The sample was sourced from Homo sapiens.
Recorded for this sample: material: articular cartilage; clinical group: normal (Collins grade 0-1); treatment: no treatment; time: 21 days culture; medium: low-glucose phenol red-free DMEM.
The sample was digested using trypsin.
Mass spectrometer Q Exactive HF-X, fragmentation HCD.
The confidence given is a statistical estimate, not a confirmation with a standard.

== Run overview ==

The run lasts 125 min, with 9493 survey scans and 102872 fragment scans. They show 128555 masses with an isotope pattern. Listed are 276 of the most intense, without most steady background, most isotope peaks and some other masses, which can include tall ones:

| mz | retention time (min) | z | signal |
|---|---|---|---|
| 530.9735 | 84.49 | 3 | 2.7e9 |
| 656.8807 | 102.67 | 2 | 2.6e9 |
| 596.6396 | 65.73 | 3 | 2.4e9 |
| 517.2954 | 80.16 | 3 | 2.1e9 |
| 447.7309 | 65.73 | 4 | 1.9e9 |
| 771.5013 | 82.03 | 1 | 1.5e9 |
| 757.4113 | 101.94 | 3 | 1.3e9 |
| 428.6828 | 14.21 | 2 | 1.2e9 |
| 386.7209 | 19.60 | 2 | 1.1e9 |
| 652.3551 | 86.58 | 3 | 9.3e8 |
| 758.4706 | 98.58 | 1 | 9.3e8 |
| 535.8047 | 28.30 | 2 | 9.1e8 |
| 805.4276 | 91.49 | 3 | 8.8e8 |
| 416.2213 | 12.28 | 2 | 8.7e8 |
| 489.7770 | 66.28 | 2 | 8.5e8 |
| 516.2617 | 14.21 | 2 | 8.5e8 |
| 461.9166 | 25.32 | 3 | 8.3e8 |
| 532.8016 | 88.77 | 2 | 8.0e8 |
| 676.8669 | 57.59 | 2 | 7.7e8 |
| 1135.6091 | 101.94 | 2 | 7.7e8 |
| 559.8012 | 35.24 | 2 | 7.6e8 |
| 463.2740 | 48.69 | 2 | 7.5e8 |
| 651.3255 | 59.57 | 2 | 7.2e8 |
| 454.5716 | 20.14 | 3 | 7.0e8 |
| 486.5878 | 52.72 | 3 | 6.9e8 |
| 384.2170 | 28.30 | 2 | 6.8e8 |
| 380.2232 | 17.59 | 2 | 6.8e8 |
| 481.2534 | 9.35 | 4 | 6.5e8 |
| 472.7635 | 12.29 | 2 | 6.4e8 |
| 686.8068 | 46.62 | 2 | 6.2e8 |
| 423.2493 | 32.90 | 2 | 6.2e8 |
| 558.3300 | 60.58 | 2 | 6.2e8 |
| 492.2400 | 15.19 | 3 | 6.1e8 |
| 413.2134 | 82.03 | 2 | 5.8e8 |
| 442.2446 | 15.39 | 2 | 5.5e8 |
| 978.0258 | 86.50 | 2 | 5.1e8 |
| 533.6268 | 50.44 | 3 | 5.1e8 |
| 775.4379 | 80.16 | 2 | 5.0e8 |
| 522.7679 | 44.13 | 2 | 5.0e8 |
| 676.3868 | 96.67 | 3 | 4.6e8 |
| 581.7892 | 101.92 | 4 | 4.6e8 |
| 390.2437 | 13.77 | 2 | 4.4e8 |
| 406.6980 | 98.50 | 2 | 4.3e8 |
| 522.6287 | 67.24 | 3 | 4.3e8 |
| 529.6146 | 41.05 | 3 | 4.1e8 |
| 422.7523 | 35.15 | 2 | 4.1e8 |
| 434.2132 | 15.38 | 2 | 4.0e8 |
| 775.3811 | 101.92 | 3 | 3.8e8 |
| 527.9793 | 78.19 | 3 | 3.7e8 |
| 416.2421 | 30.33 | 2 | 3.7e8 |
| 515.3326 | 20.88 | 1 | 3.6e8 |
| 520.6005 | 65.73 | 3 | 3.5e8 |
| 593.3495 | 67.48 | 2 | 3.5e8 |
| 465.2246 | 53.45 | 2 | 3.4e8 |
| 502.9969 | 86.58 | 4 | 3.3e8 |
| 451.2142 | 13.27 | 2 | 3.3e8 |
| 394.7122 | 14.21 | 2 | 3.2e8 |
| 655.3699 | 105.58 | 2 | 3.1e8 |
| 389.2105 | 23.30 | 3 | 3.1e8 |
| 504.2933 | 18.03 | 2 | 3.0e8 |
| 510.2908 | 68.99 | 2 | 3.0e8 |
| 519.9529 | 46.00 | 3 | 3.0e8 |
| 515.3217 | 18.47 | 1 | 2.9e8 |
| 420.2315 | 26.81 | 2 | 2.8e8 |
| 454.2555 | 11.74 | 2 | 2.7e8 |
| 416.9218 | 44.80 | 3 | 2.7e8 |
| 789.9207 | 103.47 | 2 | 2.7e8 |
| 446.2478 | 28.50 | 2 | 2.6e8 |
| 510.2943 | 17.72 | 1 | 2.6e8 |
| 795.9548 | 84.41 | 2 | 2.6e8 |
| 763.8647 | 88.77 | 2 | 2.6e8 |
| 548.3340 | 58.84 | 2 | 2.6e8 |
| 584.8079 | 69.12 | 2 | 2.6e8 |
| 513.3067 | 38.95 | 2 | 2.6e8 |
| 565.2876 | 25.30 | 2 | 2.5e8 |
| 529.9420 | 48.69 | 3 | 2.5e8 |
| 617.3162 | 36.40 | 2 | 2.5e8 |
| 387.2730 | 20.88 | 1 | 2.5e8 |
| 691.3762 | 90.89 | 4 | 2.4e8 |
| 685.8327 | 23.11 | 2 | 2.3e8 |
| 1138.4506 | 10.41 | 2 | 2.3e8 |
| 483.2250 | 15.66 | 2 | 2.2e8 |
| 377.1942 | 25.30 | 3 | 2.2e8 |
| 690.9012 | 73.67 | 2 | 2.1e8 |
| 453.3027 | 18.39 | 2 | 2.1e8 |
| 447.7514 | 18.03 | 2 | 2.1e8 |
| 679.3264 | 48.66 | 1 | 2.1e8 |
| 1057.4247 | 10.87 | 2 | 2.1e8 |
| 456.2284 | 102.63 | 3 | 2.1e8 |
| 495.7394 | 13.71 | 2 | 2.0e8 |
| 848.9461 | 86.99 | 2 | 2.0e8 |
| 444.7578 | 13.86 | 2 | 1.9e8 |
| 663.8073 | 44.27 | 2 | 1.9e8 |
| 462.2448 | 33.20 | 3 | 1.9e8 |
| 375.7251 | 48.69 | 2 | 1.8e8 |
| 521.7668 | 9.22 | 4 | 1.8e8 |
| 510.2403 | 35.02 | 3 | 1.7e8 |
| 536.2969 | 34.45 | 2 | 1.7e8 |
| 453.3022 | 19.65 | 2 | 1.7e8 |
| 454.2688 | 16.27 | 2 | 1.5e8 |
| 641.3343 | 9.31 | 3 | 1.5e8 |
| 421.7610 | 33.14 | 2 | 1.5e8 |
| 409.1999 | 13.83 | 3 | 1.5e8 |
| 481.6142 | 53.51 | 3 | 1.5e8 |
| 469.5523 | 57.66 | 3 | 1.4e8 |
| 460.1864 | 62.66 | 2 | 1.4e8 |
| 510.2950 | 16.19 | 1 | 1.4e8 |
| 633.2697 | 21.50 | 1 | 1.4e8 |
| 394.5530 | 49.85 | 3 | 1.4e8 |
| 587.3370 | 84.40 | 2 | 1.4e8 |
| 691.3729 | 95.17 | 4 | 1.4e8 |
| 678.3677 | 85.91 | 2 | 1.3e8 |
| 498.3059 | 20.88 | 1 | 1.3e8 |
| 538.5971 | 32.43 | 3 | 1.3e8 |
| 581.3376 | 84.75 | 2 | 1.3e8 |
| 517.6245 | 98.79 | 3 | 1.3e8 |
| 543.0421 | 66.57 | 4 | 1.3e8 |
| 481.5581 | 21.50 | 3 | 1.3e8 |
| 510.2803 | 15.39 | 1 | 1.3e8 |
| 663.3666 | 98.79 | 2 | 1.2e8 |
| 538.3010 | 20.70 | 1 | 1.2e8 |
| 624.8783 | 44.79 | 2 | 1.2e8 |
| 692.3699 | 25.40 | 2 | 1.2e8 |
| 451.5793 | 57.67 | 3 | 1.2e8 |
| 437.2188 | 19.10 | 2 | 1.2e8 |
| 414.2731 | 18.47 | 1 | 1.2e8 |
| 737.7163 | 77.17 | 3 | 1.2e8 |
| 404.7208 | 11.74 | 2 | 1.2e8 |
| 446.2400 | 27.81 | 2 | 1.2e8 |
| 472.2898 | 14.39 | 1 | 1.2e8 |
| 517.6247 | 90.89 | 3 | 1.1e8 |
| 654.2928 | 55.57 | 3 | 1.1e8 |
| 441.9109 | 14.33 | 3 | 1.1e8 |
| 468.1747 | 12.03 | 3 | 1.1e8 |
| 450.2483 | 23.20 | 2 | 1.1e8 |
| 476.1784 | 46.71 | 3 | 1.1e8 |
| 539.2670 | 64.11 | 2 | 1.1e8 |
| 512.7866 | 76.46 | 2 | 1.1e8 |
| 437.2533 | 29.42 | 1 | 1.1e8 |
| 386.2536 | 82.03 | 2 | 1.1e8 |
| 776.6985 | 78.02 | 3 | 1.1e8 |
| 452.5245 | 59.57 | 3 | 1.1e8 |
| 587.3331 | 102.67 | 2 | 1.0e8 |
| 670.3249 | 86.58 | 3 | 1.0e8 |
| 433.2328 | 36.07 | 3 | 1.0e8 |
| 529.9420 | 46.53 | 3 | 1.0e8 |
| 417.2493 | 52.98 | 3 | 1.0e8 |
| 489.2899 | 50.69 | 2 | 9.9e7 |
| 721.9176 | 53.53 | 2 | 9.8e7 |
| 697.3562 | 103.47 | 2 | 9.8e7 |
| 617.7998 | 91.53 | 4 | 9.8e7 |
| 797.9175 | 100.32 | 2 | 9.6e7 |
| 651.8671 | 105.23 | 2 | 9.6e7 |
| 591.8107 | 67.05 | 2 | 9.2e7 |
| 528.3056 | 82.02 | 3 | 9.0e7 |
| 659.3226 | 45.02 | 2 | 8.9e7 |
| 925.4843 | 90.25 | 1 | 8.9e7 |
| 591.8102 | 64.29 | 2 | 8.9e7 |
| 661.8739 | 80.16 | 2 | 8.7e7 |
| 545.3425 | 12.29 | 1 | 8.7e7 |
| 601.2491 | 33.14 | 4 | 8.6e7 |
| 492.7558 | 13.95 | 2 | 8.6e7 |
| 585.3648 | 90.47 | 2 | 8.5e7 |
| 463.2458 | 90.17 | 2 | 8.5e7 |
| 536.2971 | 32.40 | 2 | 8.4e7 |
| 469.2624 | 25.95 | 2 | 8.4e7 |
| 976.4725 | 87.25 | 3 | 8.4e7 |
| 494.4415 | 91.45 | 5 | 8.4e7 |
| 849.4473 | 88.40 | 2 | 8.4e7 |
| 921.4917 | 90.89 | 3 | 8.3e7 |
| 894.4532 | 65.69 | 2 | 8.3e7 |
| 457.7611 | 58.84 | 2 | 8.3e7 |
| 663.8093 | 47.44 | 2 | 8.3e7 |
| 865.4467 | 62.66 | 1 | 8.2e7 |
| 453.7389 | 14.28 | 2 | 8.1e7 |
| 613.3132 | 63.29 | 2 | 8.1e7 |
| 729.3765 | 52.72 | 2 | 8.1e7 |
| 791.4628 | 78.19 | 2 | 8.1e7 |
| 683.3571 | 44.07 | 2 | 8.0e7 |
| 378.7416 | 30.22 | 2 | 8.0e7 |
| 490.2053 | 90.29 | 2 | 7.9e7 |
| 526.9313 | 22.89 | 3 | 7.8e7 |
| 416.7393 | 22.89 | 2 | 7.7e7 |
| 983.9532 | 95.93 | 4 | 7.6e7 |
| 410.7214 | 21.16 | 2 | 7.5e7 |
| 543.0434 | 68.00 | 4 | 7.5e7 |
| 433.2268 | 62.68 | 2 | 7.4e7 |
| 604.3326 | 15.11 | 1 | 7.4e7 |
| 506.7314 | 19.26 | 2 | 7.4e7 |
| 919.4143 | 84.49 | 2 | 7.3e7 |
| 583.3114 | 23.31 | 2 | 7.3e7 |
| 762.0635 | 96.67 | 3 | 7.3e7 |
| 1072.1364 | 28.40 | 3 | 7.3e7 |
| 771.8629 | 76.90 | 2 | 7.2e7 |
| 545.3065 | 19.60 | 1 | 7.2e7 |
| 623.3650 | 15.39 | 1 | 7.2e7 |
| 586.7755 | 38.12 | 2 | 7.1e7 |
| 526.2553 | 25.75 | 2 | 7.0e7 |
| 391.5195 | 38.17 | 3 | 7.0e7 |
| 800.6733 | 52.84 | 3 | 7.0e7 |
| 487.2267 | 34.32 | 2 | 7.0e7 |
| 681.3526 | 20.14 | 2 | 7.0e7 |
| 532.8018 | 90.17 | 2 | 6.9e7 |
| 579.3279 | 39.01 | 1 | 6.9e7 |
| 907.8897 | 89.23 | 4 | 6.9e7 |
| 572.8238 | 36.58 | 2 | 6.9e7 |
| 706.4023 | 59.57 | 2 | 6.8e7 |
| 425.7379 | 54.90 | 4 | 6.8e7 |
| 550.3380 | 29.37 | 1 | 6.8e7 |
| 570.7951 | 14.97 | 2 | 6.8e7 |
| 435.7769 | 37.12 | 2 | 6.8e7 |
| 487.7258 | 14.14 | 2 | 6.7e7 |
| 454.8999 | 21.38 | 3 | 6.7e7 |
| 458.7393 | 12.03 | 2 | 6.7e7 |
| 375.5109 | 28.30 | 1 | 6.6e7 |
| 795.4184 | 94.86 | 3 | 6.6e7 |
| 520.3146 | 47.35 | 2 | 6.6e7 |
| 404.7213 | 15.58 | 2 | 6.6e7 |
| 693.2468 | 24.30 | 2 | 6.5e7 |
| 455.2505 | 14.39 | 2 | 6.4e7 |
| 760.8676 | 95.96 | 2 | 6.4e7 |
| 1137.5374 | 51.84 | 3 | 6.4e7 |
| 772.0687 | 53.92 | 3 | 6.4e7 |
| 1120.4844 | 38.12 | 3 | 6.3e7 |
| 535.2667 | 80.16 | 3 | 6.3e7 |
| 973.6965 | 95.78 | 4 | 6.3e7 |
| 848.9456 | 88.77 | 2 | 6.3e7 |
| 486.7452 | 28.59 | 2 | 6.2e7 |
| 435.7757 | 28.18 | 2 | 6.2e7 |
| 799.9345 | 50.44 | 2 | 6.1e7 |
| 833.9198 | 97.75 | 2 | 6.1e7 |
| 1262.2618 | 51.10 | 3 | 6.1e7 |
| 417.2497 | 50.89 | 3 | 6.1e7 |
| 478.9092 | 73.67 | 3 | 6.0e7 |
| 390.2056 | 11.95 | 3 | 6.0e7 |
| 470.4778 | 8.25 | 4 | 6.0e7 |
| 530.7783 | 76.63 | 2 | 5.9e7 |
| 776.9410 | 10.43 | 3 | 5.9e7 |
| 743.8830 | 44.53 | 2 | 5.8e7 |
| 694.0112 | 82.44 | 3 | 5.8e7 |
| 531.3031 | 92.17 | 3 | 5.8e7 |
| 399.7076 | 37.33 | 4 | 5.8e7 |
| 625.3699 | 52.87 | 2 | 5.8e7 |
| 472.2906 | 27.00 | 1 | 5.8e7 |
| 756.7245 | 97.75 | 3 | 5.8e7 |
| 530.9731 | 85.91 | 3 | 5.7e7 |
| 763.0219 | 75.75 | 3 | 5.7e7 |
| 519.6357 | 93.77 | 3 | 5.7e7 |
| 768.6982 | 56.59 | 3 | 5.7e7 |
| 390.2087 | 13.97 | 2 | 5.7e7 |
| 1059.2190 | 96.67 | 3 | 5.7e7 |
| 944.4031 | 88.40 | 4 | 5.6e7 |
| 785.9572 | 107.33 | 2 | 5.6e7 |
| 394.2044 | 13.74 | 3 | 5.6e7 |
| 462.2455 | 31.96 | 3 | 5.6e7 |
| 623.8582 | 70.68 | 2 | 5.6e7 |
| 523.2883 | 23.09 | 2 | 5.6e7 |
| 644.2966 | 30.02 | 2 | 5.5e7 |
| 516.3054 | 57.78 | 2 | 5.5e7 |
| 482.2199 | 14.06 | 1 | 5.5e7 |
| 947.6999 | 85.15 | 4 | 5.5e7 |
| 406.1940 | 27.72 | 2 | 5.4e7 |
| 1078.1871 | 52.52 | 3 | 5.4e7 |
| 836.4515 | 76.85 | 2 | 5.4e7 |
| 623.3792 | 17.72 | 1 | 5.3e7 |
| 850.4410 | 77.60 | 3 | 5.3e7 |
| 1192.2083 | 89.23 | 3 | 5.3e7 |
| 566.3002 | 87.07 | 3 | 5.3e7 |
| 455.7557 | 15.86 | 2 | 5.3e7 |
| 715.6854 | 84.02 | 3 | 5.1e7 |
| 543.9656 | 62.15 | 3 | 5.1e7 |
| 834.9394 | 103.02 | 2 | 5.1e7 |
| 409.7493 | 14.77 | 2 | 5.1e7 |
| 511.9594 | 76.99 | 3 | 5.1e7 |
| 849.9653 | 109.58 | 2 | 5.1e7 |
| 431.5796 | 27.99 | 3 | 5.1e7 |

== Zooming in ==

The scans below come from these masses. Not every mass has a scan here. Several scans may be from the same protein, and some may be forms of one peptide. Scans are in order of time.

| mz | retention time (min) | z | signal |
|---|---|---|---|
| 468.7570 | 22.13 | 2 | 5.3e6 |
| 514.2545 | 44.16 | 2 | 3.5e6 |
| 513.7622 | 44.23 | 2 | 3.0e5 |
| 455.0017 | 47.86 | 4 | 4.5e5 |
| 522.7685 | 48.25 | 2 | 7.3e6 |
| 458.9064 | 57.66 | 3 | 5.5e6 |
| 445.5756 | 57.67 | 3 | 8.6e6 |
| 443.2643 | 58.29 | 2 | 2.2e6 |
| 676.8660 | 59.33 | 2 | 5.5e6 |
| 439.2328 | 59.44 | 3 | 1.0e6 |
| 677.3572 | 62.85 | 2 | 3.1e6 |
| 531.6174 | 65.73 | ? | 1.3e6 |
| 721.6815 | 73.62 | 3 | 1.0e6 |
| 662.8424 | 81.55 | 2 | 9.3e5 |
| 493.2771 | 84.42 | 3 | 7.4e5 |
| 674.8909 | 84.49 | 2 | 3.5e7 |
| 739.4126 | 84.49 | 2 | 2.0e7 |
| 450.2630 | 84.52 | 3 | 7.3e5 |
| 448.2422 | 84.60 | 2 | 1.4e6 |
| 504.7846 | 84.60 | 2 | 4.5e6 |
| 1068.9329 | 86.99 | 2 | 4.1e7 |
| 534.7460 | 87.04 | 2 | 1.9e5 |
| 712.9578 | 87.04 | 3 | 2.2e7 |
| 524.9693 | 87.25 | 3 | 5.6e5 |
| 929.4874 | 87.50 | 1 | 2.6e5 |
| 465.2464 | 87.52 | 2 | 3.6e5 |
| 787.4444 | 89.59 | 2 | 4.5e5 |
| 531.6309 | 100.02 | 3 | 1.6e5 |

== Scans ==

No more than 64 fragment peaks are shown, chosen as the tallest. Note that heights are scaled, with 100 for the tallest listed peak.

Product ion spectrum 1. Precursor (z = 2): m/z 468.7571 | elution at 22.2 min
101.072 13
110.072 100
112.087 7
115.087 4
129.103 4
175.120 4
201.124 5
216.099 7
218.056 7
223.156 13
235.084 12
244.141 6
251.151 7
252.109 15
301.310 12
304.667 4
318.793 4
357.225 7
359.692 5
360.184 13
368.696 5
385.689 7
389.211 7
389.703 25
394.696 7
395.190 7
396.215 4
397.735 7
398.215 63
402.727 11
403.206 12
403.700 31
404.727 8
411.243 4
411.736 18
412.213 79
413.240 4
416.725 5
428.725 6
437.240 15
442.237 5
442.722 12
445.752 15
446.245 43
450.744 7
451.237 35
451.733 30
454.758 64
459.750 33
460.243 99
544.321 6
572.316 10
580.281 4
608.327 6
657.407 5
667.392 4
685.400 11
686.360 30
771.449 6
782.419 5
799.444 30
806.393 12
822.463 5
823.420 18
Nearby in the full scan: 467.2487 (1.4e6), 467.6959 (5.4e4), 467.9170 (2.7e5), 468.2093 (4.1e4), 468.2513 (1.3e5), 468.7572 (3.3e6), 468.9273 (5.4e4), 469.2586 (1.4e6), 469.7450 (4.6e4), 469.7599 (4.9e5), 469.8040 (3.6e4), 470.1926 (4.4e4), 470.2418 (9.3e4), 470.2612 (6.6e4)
Sequences that fit:
- LSQNHIS(-h2o)R [0.90]
From: Prolargin (PRELP, P51888)
Matched peaks:
ion	m/z
imm(H)	110.072
parent-NH3^2+	460.243
y7^2+	412.213
parent-H2O^2+	459.750
y7-NH3^2+	403.700
y7	823.420
NH internal	252.109
y6-NH3^2+	360.184
imm(Q)	101.072
HI-CO internal	223.156
y7-NH3	806.393
y7-H2O^2+	403.206
imm(R-NH3)	112.087
SQ internal	216.099
y3	357.225
HI internal	251.151
y2	244.141
y5	608.327
y6^2+	368.696
b2	201.124
y6-H2O^2+	359.692
y5^2+	304.667
y1	175.120
b5	580.281

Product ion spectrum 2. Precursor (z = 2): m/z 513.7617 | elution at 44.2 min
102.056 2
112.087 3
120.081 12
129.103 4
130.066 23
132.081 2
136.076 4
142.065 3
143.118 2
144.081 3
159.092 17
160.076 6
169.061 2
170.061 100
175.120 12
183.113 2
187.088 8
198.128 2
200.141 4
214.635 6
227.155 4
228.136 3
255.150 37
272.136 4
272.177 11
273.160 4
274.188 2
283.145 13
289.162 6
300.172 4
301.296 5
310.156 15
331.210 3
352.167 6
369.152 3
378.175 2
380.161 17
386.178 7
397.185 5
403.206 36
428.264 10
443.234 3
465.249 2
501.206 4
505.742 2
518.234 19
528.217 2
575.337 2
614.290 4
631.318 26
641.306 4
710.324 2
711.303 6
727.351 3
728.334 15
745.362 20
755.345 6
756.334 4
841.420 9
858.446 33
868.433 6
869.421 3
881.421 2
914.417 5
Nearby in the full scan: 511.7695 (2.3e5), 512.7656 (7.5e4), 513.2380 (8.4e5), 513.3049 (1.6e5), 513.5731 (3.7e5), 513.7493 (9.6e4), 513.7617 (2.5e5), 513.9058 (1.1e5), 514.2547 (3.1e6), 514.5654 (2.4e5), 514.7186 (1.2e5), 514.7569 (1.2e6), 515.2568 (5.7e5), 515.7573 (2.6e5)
Sequences that fit: none found

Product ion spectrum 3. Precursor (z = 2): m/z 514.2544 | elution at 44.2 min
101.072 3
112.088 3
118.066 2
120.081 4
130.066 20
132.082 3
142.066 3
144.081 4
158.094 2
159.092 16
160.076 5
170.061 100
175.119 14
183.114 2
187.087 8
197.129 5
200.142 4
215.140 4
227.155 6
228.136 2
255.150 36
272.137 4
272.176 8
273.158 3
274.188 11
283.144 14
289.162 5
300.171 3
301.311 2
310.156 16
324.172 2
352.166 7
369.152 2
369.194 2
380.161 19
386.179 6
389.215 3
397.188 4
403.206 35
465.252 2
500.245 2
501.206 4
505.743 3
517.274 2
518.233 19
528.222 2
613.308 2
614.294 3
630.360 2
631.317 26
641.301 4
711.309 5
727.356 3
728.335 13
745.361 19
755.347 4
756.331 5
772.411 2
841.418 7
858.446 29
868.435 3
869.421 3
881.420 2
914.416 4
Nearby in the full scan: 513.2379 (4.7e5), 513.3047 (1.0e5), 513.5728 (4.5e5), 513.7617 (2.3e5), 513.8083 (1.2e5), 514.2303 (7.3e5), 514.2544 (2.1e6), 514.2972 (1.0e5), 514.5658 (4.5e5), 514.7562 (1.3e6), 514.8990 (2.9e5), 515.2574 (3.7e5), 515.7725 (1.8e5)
Sequences that fit: unknown

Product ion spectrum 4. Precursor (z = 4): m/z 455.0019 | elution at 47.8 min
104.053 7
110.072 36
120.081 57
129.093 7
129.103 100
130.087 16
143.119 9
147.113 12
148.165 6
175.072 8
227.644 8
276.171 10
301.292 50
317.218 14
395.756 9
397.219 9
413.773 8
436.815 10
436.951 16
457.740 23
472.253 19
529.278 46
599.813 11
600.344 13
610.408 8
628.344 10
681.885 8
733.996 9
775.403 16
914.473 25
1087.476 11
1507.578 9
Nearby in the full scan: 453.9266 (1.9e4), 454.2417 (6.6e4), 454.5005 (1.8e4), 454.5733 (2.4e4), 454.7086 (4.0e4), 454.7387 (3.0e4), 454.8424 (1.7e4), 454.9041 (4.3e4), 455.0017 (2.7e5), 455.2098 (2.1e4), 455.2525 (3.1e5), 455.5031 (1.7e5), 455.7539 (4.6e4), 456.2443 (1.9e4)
Sequences that fit:
- RLSDGVFKPDTFHGLK [0.99]
From: Prolargin (PRELP, P51888)
Matched peaks:
ion	m/z
y1-H2O	129.103
imm(F)	120.081
b5	529.278
imm(H)	110.072
y8	914.473
y8^2+	457.740
b4	472.253
b7	775.403
y1-NH3	130.087
y3	317.218
a6	600.344
y1	147.113
b11-H2O^2+	599.813
b6	628.344
FK internal	276.171
y10^3+	397.219
y4^2+	227.644

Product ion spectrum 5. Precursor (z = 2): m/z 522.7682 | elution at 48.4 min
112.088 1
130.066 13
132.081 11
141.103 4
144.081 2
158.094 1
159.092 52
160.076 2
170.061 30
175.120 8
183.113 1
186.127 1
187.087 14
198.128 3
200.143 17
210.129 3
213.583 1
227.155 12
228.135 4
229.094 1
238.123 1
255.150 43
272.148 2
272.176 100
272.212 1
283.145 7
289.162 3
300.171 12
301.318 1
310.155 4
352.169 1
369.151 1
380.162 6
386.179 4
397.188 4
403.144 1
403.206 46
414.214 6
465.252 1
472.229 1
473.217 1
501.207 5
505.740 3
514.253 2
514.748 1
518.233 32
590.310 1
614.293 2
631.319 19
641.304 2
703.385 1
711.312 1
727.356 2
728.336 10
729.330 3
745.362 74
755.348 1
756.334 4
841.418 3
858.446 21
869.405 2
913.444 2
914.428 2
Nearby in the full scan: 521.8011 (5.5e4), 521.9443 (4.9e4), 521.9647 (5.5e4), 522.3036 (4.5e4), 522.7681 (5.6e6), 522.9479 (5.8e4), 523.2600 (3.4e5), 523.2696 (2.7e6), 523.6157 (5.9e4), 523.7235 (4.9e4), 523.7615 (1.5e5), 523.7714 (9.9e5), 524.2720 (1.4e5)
Sequences that fit:
- WINLDNNR [0.99]
From: Prolargin (PRELP, P51888)
Matched peaks:
ion	m/z
a2	272.176
y6	745.362
imm(W)	159.092
y3	403.206
y4	518.233
y7	858.446
y5	631.319
b2	300.171
y6-NH3	728.336
y1	175.120
b3	414.214
y4-NH3	501.207
y3-NH3	386.179
IN internal	228.135
b3-NH3	397.188
y2	289.162
y7-NH3	841.418
y5-NH3	614.293
y6-H2O	727.356
parent-NH3^2+	514.253
y1-NH3	158.094
imm(R-NH3)	112.088
NN internal	229.094

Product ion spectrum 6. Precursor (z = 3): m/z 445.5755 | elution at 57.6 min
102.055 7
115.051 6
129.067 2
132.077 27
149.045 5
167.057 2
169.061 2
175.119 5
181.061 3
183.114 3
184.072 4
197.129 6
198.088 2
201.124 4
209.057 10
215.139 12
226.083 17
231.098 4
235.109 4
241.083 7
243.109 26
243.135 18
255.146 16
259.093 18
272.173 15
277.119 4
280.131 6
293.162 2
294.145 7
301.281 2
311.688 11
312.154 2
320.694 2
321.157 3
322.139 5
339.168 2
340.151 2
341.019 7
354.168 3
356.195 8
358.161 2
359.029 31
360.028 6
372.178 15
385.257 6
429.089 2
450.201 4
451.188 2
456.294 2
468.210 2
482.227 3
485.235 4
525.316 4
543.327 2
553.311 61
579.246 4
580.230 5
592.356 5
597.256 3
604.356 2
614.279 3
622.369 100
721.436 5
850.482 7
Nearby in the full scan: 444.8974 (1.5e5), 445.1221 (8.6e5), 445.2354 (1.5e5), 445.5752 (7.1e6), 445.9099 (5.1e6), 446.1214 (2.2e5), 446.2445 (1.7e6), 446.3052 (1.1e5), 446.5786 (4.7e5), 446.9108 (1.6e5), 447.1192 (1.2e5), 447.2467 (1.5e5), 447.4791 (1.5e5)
Sequences that fit: unknown

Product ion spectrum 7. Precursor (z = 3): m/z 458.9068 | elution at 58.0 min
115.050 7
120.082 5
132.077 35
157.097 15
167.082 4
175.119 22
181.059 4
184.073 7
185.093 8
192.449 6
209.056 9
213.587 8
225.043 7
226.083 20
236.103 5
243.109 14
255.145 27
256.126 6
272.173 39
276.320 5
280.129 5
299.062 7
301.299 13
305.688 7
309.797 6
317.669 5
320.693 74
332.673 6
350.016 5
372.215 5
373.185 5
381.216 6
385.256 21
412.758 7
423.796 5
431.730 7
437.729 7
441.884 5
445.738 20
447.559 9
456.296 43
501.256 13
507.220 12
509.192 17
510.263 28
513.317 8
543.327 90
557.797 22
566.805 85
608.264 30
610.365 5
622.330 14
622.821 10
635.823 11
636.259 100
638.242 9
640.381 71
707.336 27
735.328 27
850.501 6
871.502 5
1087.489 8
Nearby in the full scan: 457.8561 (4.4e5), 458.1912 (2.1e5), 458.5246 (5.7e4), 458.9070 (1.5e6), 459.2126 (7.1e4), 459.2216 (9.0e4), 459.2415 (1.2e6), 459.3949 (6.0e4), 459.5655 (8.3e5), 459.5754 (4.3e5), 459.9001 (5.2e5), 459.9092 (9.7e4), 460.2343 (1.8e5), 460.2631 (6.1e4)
Sequences that fit:
- NQLEEVPSALPR with a sodium ion in place of a proton (+21.982 Da); the site is not settled [0.90]
From: Prolargin (PRELP, P51888)
Matched peaks:
ion	m/z
b5	636.259
y5	543.327
y10^2+	566.805
y6^2+	320.693
y6	640.381
y4	456.296
y2	272.173
a5	608.264
y9^2+	510.263
y2-NH3	255.145
b6	735.328
a6	707.336
y10-H2O^2+	557.797
y1	175.119
y3	385.256
b2-NH3	226.083
y8^2+	445.738
PS-CO internal	157.097
y11-NH3^2+	622.330
b2	243.109
y9-H2O^2+	501.256
PS internal	185.093
PS-H2O internal	167.082

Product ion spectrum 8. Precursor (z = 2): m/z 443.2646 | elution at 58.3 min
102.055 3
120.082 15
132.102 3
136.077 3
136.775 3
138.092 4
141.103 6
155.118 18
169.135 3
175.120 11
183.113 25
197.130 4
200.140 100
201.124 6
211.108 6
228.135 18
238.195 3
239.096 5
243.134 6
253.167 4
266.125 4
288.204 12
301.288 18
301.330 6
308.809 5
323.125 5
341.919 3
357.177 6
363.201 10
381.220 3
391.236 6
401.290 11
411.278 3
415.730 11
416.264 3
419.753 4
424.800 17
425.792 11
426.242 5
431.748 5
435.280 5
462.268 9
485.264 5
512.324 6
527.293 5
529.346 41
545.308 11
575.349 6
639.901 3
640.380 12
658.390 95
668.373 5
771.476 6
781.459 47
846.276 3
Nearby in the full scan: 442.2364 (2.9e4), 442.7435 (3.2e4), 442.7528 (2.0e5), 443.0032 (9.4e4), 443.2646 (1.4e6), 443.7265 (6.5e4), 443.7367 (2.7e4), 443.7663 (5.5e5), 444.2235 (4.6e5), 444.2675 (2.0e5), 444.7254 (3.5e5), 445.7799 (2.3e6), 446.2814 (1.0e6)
Sequences that fit:
- NLEQLRL [0.99]
From: Prolargin (PRELP, P51888)
Matched peaks:
ion	m/z
a2	200.140
y5	658.390
y4	529.346
b2	228.135
y2	288.204
y5-H2O	640.380
y3	401.290
b3	357.177
LE internal	243.134
y4-NH3	512.324
b2-NH3	211.108
y6	771.476
EQLR internal	527.293
imm(E)	102.055
y1	132.102

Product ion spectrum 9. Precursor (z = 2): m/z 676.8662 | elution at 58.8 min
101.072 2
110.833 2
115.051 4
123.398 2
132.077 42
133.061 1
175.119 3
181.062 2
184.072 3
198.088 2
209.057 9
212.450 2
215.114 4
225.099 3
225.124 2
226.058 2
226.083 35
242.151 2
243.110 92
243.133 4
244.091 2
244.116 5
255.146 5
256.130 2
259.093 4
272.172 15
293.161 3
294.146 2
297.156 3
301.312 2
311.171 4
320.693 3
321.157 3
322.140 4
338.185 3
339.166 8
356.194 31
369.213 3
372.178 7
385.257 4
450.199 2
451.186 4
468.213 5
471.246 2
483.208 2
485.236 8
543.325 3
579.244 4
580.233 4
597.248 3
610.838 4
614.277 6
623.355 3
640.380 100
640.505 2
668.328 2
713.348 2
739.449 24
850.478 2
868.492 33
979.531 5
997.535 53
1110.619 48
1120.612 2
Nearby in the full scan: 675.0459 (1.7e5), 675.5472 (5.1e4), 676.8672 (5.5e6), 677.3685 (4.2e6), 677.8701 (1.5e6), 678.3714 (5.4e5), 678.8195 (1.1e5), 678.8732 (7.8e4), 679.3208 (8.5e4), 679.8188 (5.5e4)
Compared with scan 7, the neutral mass is about 21.98 Da lighter. The peaks in common include scan 7's b2, y1, y2, y3, y5, y6 and y6^2+. Moved by the same mass: that scan's b5 to 614.277, b6 to 713.348.
Sequences that fit:
- NQLEEVPSALPR [0.99]
From: Prolargin (PRELP, P51888)
Matched peaks:
ion	m/z
y6	640.380
b2	243.110
y9	997.535
y10	1110.619
b2-NH3	226.083
y8	868.492
b3	356.194
y7	739.449
y2	272.172
b3-NH3	339.166
b4	485.236
LEE internal	372.178
b5	614.277
y2-NH3	255.146
y9-H2O	979.531
b4-NH3	468.213
EE internal	259.093
y3	385.257
a2	215.114
LE internal	243.133
y11-H2O^2+	610.838
b3-H2O	338.185
b5-NH3	597.248
y5	543.325
y6-NH3	623.355
PSAL internal	369.213
y1	175.119
y6^2+	320.693
b2-H2O	225.099
y8-H2O	850.478
LEEV internal	471.246
b6	713.348
PSA internal	256.130
QL internal	242.151
LE-H2O internal	225.124
imm(Q)	101.072

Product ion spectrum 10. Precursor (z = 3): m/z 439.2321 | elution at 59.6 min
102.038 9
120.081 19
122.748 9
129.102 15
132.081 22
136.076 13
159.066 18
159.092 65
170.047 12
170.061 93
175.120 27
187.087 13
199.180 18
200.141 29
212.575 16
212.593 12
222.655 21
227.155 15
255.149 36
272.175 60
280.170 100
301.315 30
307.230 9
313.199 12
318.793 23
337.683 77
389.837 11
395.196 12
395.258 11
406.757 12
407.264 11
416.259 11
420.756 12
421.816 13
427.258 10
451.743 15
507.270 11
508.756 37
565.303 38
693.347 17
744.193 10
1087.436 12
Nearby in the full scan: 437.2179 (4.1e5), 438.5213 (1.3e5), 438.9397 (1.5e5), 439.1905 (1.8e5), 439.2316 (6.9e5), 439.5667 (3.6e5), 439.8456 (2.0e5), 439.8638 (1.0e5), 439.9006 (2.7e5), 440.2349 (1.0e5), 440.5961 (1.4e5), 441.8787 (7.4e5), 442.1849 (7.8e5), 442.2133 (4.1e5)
Sequences that fit:
- WINLDN(deam)N(deam)RIR [0.99]
From: Prolargin (PRELP, P51888)
Matched peaks:
ion	m/z
y4^2+	280.170
y5^2+	337.683
imm(W)	159.092
a2	272.175
y9^2+	565.303
y8^2+	508.756
y1	175.120
y3^2+	222.655
y7^2+	451.743
y6^2+	395.196

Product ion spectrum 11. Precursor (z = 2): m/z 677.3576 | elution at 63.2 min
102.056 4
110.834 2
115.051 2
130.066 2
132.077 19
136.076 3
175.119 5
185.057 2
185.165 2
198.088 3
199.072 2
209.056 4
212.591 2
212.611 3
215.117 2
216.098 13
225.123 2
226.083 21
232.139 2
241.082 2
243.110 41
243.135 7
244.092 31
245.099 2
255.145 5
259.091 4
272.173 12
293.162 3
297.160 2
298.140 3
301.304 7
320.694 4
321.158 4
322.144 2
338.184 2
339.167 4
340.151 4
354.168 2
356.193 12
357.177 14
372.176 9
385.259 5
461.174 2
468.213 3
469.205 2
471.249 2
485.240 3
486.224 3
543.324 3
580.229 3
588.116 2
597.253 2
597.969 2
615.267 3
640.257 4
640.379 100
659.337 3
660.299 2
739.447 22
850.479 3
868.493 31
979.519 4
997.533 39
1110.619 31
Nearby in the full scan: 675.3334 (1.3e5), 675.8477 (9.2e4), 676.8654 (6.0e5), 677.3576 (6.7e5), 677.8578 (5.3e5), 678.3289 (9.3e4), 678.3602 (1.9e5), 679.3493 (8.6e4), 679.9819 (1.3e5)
Against scan 9, this peptide measures about 0.98 Da heavier. Recurring here: scan 9's y3, y5, y6, y6^2+, y7, y8, y9 and y10. Moved by the same mass: scan 9's b2 to 244.092, b3 to 357.177, b4 to 486.224, b5 to 615.267.
Sequences that fit:
- N(deam)QLEEVPSALPR [0.65]
- NQ(deam)LEEVPSALPR [0.25]
- NQLEEVPSALPR at M+1 [0.10]
From: Prolargin (PRELP, P51888)
Matched peaks (best match):
ion	m/z
y6	640.379
y9	997.533
y10	1110.619
b2	244.092
y8	868.493
y7	739.447
b2-H2O	226.083
b3	357.177
a2	216.098
y2	272.173
LEE internal	372.176
LE internal	243.135
y3	385.259
y1	175.119
y2-NH3	255.145
b3-H2O	339.167
imm(E)	102.056
y6^2+	320.694
y9-H2O	979.519
b3-NH3	340.151
EE internal	259.091
b4	486.224
b4-H2O	468.213
y5	543.324
b5	615.267
y8-H2O	850.479
b5-H2O	597.253
LEEV internal	471.249
LEE-H2O internal	354.168
LE-H2O internal	225.123
EE-H2O internal	241.082

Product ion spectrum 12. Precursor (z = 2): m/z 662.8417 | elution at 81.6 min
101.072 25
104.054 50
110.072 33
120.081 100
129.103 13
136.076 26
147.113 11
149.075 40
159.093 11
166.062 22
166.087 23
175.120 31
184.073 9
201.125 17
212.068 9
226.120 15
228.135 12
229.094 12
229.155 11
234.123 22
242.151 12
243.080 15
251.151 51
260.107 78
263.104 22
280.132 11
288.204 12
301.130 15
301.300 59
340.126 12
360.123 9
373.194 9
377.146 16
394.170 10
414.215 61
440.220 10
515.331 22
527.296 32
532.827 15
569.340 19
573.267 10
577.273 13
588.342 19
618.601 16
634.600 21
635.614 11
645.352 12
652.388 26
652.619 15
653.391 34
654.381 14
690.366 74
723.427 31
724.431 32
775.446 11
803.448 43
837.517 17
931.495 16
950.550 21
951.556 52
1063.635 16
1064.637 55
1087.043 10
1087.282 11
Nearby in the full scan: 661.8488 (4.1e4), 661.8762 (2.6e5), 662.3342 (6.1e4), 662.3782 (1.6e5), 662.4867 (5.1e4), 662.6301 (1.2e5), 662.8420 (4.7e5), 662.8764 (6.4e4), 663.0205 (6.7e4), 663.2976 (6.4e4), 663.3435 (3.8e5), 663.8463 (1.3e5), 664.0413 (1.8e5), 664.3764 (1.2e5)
Sequences that fit:
- IHYLYLQNNF [0.99]
From: Prolargin (PRELP, P51888)
Matched peaks:
ion	m/z
imm(F)	120.081
b5	690.366
b3	414.215
b2	251.151
b6	803.448
imm(H)	110.072
b4	527.296
imm(Y)	136.076
imm(Q)	101.072
y1	166.087
y2-NH3	263.104
b7	931.495
y3-NH3	377.146
y2	280.132
y3	394.170
YLY internal	440.220

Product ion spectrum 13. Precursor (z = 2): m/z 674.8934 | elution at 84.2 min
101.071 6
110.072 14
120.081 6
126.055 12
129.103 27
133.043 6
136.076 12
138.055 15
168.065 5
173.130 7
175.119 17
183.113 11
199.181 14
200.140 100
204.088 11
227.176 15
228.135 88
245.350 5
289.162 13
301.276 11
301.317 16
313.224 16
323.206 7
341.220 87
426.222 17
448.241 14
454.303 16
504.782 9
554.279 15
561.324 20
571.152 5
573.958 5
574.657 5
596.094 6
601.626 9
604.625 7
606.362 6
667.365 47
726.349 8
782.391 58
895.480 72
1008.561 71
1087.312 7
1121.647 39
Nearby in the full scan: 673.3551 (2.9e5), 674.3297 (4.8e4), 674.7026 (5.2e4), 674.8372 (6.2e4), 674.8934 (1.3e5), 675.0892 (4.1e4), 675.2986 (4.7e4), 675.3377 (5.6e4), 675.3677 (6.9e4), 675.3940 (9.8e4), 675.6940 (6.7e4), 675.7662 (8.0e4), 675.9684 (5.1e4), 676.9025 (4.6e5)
Sequences that fit:
- NLLLLDLQHNR [0.99]
From: Prolargin (PRELP, P51888)
Matched peaks:
ion	m/z
a2	200.140
b2	228.135
b3	341.220
y7	895.480
y8	1008.561
y6	782.391
y5	667.365
y9	1121.647
y9^2+	561.324
y3	426.222
y1	175.119
a3	313.224
b4	454.303
LL internal	227.176
y4	554.279
imm(H)	110.072
LL-CO internal	199.181
y7^2+	448.241
y2	289.162
y8^2+	504.782
b3-H2O	323.206
imm(Q)	101.071

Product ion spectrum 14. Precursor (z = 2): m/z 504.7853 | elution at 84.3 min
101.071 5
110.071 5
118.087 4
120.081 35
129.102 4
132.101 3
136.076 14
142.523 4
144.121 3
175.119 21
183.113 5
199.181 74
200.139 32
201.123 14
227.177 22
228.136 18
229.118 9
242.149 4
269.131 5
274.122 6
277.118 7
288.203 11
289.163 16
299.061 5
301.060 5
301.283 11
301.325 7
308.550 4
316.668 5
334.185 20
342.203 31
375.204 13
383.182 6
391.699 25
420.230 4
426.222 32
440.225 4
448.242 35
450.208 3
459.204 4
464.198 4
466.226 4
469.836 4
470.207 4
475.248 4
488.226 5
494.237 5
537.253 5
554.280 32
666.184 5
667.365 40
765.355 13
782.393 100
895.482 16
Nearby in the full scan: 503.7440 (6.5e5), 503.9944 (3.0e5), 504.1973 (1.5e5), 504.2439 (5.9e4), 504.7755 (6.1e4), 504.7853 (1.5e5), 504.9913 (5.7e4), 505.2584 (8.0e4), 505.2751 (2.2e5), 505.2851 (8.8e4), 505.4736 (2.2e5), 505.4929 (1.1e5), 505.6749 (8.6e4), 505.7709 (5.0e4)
Relative to scan 13, this peptide measures about 340.22 Da lighter. The peaks in common include that scan's y1, y2, y3, y4, y5, y6, y7 and y7^2+.
Sequences that fit:
- LLDLQHNR [0.99]
From: Prolargin (PRELP, P51888)
Matched peaks:
ion	m/z
y6	782.393
a2	199.181
y5	667.365
y7^2+	448.242
y4	554.280
y3	426.222
b3	342.203
y6^2+	391.699
b2	227.177
y1	175.119
y5^2+	334.185
y7	895.482
y2	289.163
LD-CO internal	201.123
LD internal	229.118
imm(Q)	101.071
DLQH internal	494.237
imm(H)	110.071
y4-NH3^2+	269.131
y4-NH3	537.253
LQ internal	242.149

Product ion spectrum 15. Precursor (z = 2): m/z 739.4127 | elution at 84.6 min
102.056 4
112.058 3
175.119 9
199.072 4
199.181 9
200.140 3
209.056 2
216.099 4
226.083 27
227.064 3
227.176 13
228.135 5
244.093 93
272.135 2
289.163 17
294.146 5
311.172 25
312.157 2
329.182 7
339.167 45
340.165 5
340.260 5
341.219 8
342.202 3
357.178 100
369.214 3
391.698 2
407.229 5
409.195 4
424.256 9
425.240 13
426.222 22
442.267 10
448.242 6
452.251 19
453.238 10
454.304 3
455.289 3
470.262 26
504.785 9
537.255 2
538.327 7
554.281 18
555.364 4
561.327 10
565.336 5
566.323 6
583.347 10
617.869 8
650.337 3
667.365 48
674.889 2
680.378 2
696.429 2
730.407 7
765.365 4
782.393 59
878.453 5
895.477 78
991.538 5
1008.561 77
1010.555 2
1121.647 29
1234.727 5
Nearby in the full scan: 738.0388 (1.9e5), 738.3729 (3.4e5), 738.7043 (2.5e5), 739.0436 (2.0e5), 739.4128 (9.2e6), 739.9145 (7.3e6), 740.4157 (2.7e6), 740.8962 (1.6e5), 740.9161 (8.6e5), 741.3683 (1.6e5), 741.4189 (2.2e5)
Against scan 13, the neutral mass is about 129.04 Da heavier. The two peak together, so the shorter may have broken off the longer in the ion source. The peaks in common include scan 13's y5, y6, y7, y7^2+, y8, y8^2+, y9 and y9^2+. Moved by the same mass: scan 13's b2 to 357.178 (b3 here), b3 to 470.262 (b4 here), b4 to 583.347 (b5 here).
Sequences that fit:
- ENLLLLDLQHNR [0.99]
From: Prolargin (PRELP, P51888)
Matched peaks:
ion	m/z
b3	357.178
b2	244.093
y7	895.477
y8	1008.561
y6	782.393
y5	667.365
b3-H2O	339.167
y9	1121.647
b2-H2O	226.083
b4	470.262
y3	426.222
b4-H2O	452.251
y4	554.281
y2	289.163
LL internal	227.176
y9^2+	561.327
b4-NH3	453.238
a4	442.267
b5	583.347
y8^2+	504.785
y1	175.119
LL-CO internal	199.181
NLL internal	341.219
y10^2+	617.869
parent-H2O^2+	730.407
a3	329.182
b5-NH3	566.323
y7^2+	448.242
NL internal	228.135
y10	1234.727
y7-NH3	878.453
b5-H2O	565.336
y8-NH3	991.538
LLL internal	340.260
y6-NH3	765.365
a2	216.099
a1	102.056
y3-NH3	409.195
b2-NH3	227.064
NL-CO internal	200.140
NLLL internal	454.304
LLLD internal	455.289
y5-NH3	650.337
LLD internal	342.202
y4-NH3	537.255
y6^2+	391.698
y2-NH3	272.135
y11^2+	674.889
b6	696.429

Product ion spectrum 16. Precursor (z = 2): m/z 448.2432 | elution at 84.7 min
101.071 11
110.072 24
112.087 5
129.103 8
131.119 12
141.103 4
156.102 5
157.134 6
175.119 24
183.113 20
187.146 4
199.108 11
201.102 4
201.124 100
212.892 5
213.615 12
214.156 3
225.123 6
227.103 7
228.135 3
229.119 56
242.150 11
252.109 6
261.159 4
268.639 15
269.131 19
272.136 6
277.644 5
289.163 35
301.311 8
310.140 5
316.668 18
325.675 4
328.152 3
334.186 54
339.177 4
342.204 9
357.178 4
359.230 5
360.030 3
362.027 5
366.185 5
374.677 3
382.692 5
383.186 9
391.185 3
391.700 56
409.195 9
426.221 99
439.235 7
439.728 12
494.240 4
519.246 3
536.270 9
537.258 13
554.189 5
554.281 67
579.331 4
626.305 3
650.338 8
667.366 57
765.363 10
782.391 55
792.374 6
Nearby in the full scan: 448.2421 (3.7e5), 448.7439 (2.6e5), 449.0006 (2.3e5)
Compared with scan 14, the neutral mass is about 113.08 Da lighter. The two peak together, so the shorter may have broken off the longer in the ion source. Shared peaks include that scan's y1, y2, y3, y4, y5, y5^2+, y6 and y6^2+. Moved by the same mass: that scan's b3 to 229.119 (b2 here).
Sequences that fit:
- LDLQHNR [0.99]
From: Prolargin (PRELP, P51888)
Matched peaks:
ion	m/z
a2	201.124
y3	426.221
y4	554.281
y5	667.366
b2	229.119
y6^2+	391.700
y6	782.391
y5^2+	334.186
y2	289.163
imm(H)	110.072
y1	175.119
y4-NH3^2+	269.131
y4-NH3	537.258
parent-NH3^2+	439.728
imm(Q)	101.071
LQ internal	242.150
y6-NH3	765.363
y4-H2O	536.270
y6-NH3^2+	383.186
b3	342.204
y3-NH3	409.195
y5-NH3	650.338
parent-H2O^2+	439.235
HN internal	252.109
y2-NH3	272.136
y4^2+	277.644
imm(R-NH3)	112.087
y6-H2O^2+	382.692
y5-NH3^2+	325.675
DLQ internal	357.178
DLQH internal	494.240
LQ-CO internal	214.156

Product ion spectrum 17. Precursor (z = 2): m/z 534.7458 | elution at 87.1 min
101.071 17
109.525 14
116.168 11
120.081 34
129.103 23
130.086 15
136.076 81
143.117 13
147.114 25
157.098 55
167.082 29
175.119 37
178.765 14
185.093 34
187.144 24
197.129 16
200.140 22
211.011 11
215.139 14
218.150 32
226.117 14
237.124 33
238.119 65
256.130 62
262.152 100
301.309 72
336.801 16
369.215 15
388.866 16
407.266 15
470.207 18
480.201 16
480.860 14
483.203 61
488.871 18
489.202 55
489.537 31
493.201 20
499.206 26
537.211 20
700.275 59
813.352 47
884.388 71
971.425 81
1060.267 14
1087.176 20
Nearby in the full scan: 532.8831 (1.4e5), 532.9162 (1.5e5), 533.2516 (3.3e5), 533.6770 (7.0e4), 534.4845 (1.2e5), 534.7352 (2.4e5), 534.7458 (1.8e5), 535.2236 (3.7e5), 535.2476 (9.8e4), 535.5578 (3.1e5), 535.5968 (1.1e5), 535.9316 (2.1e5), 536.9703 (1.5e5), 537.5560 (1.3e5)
Sequences that fit:
- PSALYC(cam)DSR [0.99]
From: Prolargin (PRELP, P51888)
Matched peaks:
ion	m/z
y2	262.152
y8	971.425
imm(Y)	136.076
y7	884.388
b3-H2O	238.119
b3	256.130
y5	700.275
a2	157.098
y6	813.352
y1	175.119
b2	185.093
b2-H2O	167.082
y4	537.211
b4	369.215

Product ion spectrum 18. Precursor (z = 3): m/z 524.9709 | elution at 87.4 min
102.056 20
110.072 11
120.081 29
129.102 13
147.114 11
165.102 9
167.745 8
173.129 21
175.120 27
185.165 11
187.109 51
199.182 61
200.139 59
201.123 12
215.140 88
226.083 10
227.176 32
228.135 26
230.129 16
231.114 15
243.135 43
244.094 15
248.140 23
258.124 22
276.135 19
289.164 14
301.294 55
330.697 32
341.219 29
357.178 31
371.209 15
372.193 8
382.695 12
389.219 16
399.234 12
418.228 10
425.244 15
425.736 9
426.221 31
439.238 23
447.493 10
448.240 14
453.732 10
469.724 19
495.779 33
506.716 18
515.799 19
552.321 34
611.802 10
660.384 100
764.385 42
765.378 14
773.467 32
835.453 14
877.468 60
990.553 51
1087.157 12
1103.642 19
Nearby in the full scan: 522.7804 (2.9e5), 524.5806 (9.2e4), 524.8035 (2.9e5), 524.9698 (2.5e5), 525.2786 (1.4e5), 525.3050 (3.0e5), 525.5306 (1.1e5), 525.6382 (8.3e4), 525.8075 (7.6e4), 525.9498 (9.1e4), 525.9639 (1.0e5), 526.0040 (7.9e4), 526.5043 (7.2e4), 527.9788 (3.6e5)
Relative to scan 15, this peptide measures about 95.08 Da heavier. Shared peaks include that scan's y1, y2 and y3. Shifted by that mass, divided by the ion's charge: that scan's y6 to 877.468 (y7 here), y6^2+ to 439.238 (y7^2+ here), y7 to 990.553 (y8 here), y7^2+ to 495.779 (y8^2+ here), y8 to 1103.642 (y9 here).
Sequences that fit:
- LENLLLLD(-h2o)LQHNR [0.85]
- something else [0.15]
From: Prolargin (PRELP, P51888)
Matched peaks:
ion	m/z
a2	215.140
y7	877.468
y8	990.553
b2	243.135
y6	764.385
y9^2+	552.321
y8^2+	495.779
b3	357.178
y3	426.221
NLL internal	341.219
y1	175.120
y7^2+	439.238
imm(E)	102.056
y9	1103.642
y2	289.164
y6^2+	382.695
imm(H)	110.072

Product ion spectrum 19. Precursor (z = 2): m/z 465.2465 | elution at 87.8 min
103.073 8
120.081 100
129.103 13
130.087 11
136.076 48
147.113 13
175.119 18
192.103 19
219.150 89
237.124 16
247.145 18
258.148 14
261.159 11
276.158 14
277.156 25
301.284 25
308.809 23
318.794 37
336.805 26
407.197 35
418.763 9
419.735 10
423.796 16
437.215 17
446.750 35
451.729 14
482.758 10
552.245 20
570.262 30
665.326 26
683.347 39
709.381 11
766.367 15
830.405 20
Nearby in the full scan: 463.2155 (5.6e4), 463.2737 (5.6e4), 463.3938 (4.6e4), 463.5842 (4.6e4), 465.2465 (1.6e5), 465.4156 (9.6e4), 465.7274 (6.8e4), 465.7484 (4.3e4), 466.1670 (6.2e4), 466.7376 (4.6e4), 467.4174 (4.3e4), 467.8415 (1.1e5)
Sequences that fit:
- VFLYMEK [0.99]
From: Prolargin (PRELP, P51888)
Matched peaks:
ion	m/z
imm(F)	120.081
a2	219.150
imm(Y)	136.076
y5	683.347
y3	407.197
y4	570.262
LY internal	277.156
y4-H2O	552.245
b2	247.145
y2-H2O	258.148
y2	276.158
y1-H2O	129.103
y1	147.113
y1-NH3	130.087
FL internal	261.159

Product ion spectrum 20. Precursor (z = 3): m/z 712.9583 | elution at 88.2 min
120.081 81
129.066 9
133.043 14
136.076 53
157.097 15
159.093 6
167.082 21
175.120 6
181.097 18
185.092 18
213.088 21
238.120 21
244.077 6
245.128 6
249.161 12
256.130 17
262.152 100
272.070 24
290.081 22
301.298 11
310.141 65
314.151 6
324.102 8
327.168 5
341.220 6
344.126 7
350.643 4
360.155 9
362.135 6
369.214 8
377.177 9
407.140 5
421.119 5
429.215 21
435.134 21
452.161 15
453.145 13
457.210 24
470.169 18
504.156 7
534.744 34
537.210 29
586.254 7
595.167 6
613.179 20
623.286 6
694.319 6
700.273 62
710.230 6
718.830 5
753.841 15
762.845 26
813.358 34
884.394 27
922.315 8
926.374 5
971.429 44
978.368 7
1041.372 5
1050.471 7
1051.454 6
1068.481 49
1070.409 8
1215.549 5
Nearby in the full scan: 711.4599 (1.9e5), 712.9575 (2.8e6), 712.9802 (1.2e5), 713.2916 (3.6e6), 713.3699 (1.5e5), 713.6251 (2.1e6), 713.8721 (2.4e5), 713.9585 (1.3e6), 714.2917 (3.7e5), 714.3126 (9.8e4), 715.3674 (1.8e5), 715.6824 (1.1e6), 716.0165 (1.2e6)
Compared with scan 17, this peptide measures about 1068.38 Da heavier. The two peak together, so the shorter may have broken off the longer in the ion source. The peaks in common include that scan's y1, y2, y4, y5, y6, y7 and y8.
Sequences that fit:
- EC(cam)YC(cam)PPDFPSALYC(cam)DSR [0.99]
From: Prolargin (PRELP, P51888)
Matched peaks:
ion	m/z
y2	262.152
imm(F)	120.081
PPD internal	310.141
y5	700.273
imm(Y)	136.076
y9	1068.481
y8	971.429
y6	813.358
y9^2+	534.744
y4	537.210
y7	884.394
y13^2+	762.845
b2-H2O	272.070
PPDF internal	457.210
b2	290.081
PD internal	213.088
b3-H2O	435.134
PSA-H2O internal	238.120
PS-H2O internal	167.082
b4	613.179
C(cam)PPD internal	470.169
PS internal	185.092
PSA internal	256.130
PS-CO internal	157.097
y13-H2O^2+	753.841
imm(C(cam))	133.043
b3	453.145
y3	377.177
y3-NH3	360.155
b7	922.315
PSAL internal	369.214
C(cam)Y internal	324.102
y9-H2O	1050.471
y1	175.120
y2-NH3	245.128
b4-H2O	595.167
y9-NH3	1051.454
b5	710.230
y10	1215.549
y5^2+	350.643

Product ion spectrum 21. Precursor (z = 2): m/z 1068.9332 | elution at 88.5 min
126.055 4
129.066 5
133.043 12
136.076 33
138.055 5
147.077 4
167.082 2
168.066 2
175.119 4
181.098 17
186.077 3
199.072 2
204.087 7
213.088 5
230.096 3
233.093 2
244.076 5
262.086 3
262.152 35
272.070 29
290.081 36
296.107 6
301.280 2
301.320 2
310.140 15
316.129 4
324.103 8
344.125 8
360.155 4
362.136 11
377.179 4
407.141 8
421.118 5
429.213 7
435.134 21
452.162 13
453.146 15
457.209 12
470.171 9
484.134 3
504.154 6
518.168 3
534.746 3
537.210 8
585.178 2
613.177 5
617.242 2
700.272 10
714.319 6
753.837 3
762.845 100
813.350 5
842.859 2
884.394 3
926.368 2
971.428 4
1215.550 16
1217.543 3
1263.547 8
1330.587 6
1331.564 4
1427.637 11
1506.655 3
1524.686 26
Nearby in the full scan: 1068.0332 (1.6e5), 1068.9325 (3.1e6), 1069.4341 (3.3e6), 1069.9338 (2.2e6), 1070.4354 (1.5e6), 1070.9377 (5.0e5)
The same neutral mass as scan 20, in a different charge state and at about the same time. The peaks in common include scan 20's y4, y5, y6, y7, y8, y9^2+, y10 and y13^2+.
Sequences that fit:
- EC(cam)YC(cam)PPDFPSALYC(cam)DSR [0.99]
From: Prolargin (PRELP, P51888)
Matched peaks:
ion	m/z
y13^2+	762.845
b2	290.081
y2	262.152
imm(Y)	136.076
b2-H2O	272.070
y13	1524.686
b3-H2O	435.134
y10	1215.550
b3	453.146
PPD internal	310.140
imm(C(cam))	133.043
PPDF internal	457.209
y12	1427.637
y5	700.272
C(cam)PPD internal	470.171
y4	537.210
C(cam)Y internal	324.103
y11	1330.587
y12^2+	714.319
C(cam)Y-CO internal	296.107
PD internal	213.088
b4	613.177
y6	813.350
y8	971.428
y3	377.179
y3-NH3	360.155
y1	175.119
y7	884.394
y13-H2O^2+	753.837
y9^2+	534.746
a2	262.086
C(cam)YC(cam) internal	484.134
y13-H2O	1506.655
a4	585.178
y14^2+	842.859

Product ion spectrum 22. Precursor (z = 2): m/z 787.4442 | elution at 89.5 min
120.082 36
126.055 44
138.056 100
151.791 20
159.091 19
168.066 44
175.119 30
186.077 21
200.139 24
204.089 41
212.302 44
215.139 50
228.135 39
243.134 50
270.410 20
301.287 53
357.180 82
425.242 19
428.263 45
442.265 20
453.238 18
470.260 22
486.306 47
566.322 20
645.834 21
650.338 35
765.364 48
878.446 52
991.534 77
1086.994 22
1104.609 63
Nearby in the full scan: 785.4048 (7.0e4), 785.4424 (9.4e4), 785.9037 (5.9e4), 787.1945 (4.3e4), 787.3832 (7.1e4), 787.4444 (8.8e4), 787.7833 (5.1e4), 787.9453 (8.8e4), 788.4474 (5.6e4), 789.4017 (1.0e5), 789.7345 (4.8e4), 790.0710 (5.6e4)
Sequences that fit:
- LENLLLLDLQHN(-nh3)R [0.50]
- LENLLLLDLQ(-nh3)HNR [0.25]
- something else [0.25]
Positional isomers that this scan does not fully resolve.
From: Prolargin (PRELP, P51888), if the peptide is right
Matched peaks (best match):
ion	m/z
b3	357.180
y8	991.534
y9	1104.609
y7	878.446
a2	215.139
b2	243.134
y6	765.364
NL internal	228.135
y5	650.338
y1	175.119
NL-CO internal	200.139
b4	470.260
b5-NH3	566.322
a4	442.265
b4-NH3	453.238

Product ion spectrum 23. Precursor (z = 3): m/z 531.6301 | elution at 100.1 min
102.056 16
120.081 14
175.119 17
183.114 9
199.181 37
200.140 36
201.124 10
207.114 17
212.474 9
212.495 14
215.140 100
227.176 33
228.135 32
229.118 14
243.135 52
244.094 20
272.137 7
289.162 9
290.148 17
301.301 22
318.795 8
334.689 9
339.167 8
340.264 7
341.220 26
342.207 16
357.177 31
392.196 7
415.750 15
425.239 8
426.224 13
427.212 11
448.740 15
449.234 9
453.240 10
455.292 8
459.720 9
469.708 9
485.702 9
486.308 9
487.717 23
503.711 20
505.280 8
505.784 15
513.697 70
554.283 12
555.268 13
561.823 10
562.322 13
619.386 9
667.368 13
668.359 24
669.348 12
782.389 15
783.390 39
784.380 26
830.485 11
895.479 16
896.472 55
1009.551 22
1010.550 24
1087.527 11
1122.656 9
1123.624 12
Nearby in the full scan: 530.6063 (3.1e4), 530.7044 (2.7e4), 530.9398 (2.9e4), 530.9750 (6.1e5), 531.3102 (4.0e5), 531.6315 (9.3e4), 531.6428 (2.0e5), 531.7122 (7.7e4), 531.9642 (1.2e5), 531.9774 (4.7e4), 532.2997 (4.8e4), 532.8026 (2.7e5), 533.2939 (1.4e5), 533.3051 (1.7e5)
Sequences that fit:
- LEN(deam)LLLLDLQ(deam)HNR [0.35]
- LENLLLLDLQHN(deam)R at M+1 [0.20]
- LEN(deam)LLLLDLQHN(deam)R [0.20]
- something else [0.25]
From: Prolargin (PRELP, P51888), if the peptide is right
Matched peaks (best match):
ion	m/z
a2	215.140
y7	896.472
b2	243.135
y6	783.390
y5	668.359
y8 isotope	1010.550
y8	1009.551
y1	175.119
N(deam)LL internal	342.207
imm(E)	102.056
y7^2+	448.740
y11-NH3^2+	667.368
y3	426.224
y4	555.268
y9^2+ isotope	562.322
y9^2+	561.823
b4-H2O	453.240
y9	1122.656
y2	289.162
N(deam)LLL internal	455.292
y8^2+	505.280
LLL internal	340.264
y6^2+	392.196
y2-NH3	272.137

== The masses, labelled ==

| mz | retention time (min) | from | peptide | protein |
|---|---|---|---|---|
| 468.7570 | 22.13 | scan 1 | LSQNHIS(-h2o)R | PRELP |
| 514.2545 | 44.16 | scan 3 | unknown | - |
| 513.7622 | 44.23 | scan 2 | unknown | - |
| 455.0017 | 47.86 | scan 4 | RLSDGVFKPDTFHGLK | PRELP |
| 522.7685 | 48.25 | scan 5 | WINLDNNR | PRELP |
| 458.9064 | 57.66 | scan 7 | NQLEEVPSALPR + a sodium ion in place of a proton (+21.982 Da) (site open) | PRELP |
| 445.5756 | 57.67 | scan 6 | unknown | - |
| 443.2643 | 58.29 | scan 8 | NLEQLRL | PRELP |
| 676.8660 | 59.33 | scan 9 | NQLEEVPSALPR | PRELP |
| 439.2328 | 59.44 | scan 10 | WINLDN(deam)N(deam)RIR | PRELP |
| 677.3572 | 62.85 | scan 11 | N(deam)QLEEVPSALPR (modification uncertain) | PRELP |
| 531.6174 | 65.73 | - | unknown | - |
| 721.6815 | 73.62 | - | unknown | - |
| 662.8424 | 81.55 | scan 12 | IHYLYLQNNF | PRELP |
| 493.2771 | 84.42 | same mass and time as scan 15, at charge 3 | ENLLLLDLQHNR | PRELP |
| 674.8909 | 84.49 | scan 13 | NLLLLDLQHNR | PRELP |
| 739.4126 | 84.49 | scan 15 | ENLLLLDLQHNR | PRELP |
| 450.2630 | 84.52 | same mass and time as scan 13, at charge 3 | NLLLLDLQHNR | PRELP |
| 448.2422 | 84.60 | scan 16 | LDLQHNR | PRELP |
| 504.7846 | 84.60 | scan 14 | LLDLQHNR | PRELP |
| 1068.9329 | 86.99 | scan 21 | EC(cam)YC(cam)PPDFPSALYC(cam)DSR | PRELP |
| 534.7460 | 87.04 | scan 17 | PSALYC(cam)DSR | PRELP |
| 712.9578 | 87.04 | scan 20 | EC(cam)YC(cam)PPDFPSALYC(cam)DSR | PRELP |
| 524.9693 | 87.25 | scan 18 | LENLLLLD(-h2o)LQHNR | PRELP |
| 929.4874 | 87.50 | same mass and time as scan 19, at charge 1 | VFLYMEK | PRELP |
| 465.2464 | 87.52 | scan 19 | VFLYMEK | PRELP |
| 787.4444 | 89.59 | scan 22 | LENLLLLDLQHN(-nh3)R (only a guess) | PRELP, if the peptide is right |
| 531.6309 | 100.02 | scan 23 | LEN(deam)LLLLDLQ(deam)HNR (only a guess) | PRELP, if the peptide is right |

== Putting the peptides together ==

- Scans 1, 4, 5, 7, 8, 9, 10, 11, 12, 13, 14, 15, 16, 17, 18, 19, 20 and 21: 15 peptides of Prolargin (PRELP, P51888). These scans cover residues 76-92, 104-113, 130-139, 153-185 and 194-221 of its 382 residues. Scans 22 and 23 may belong here too.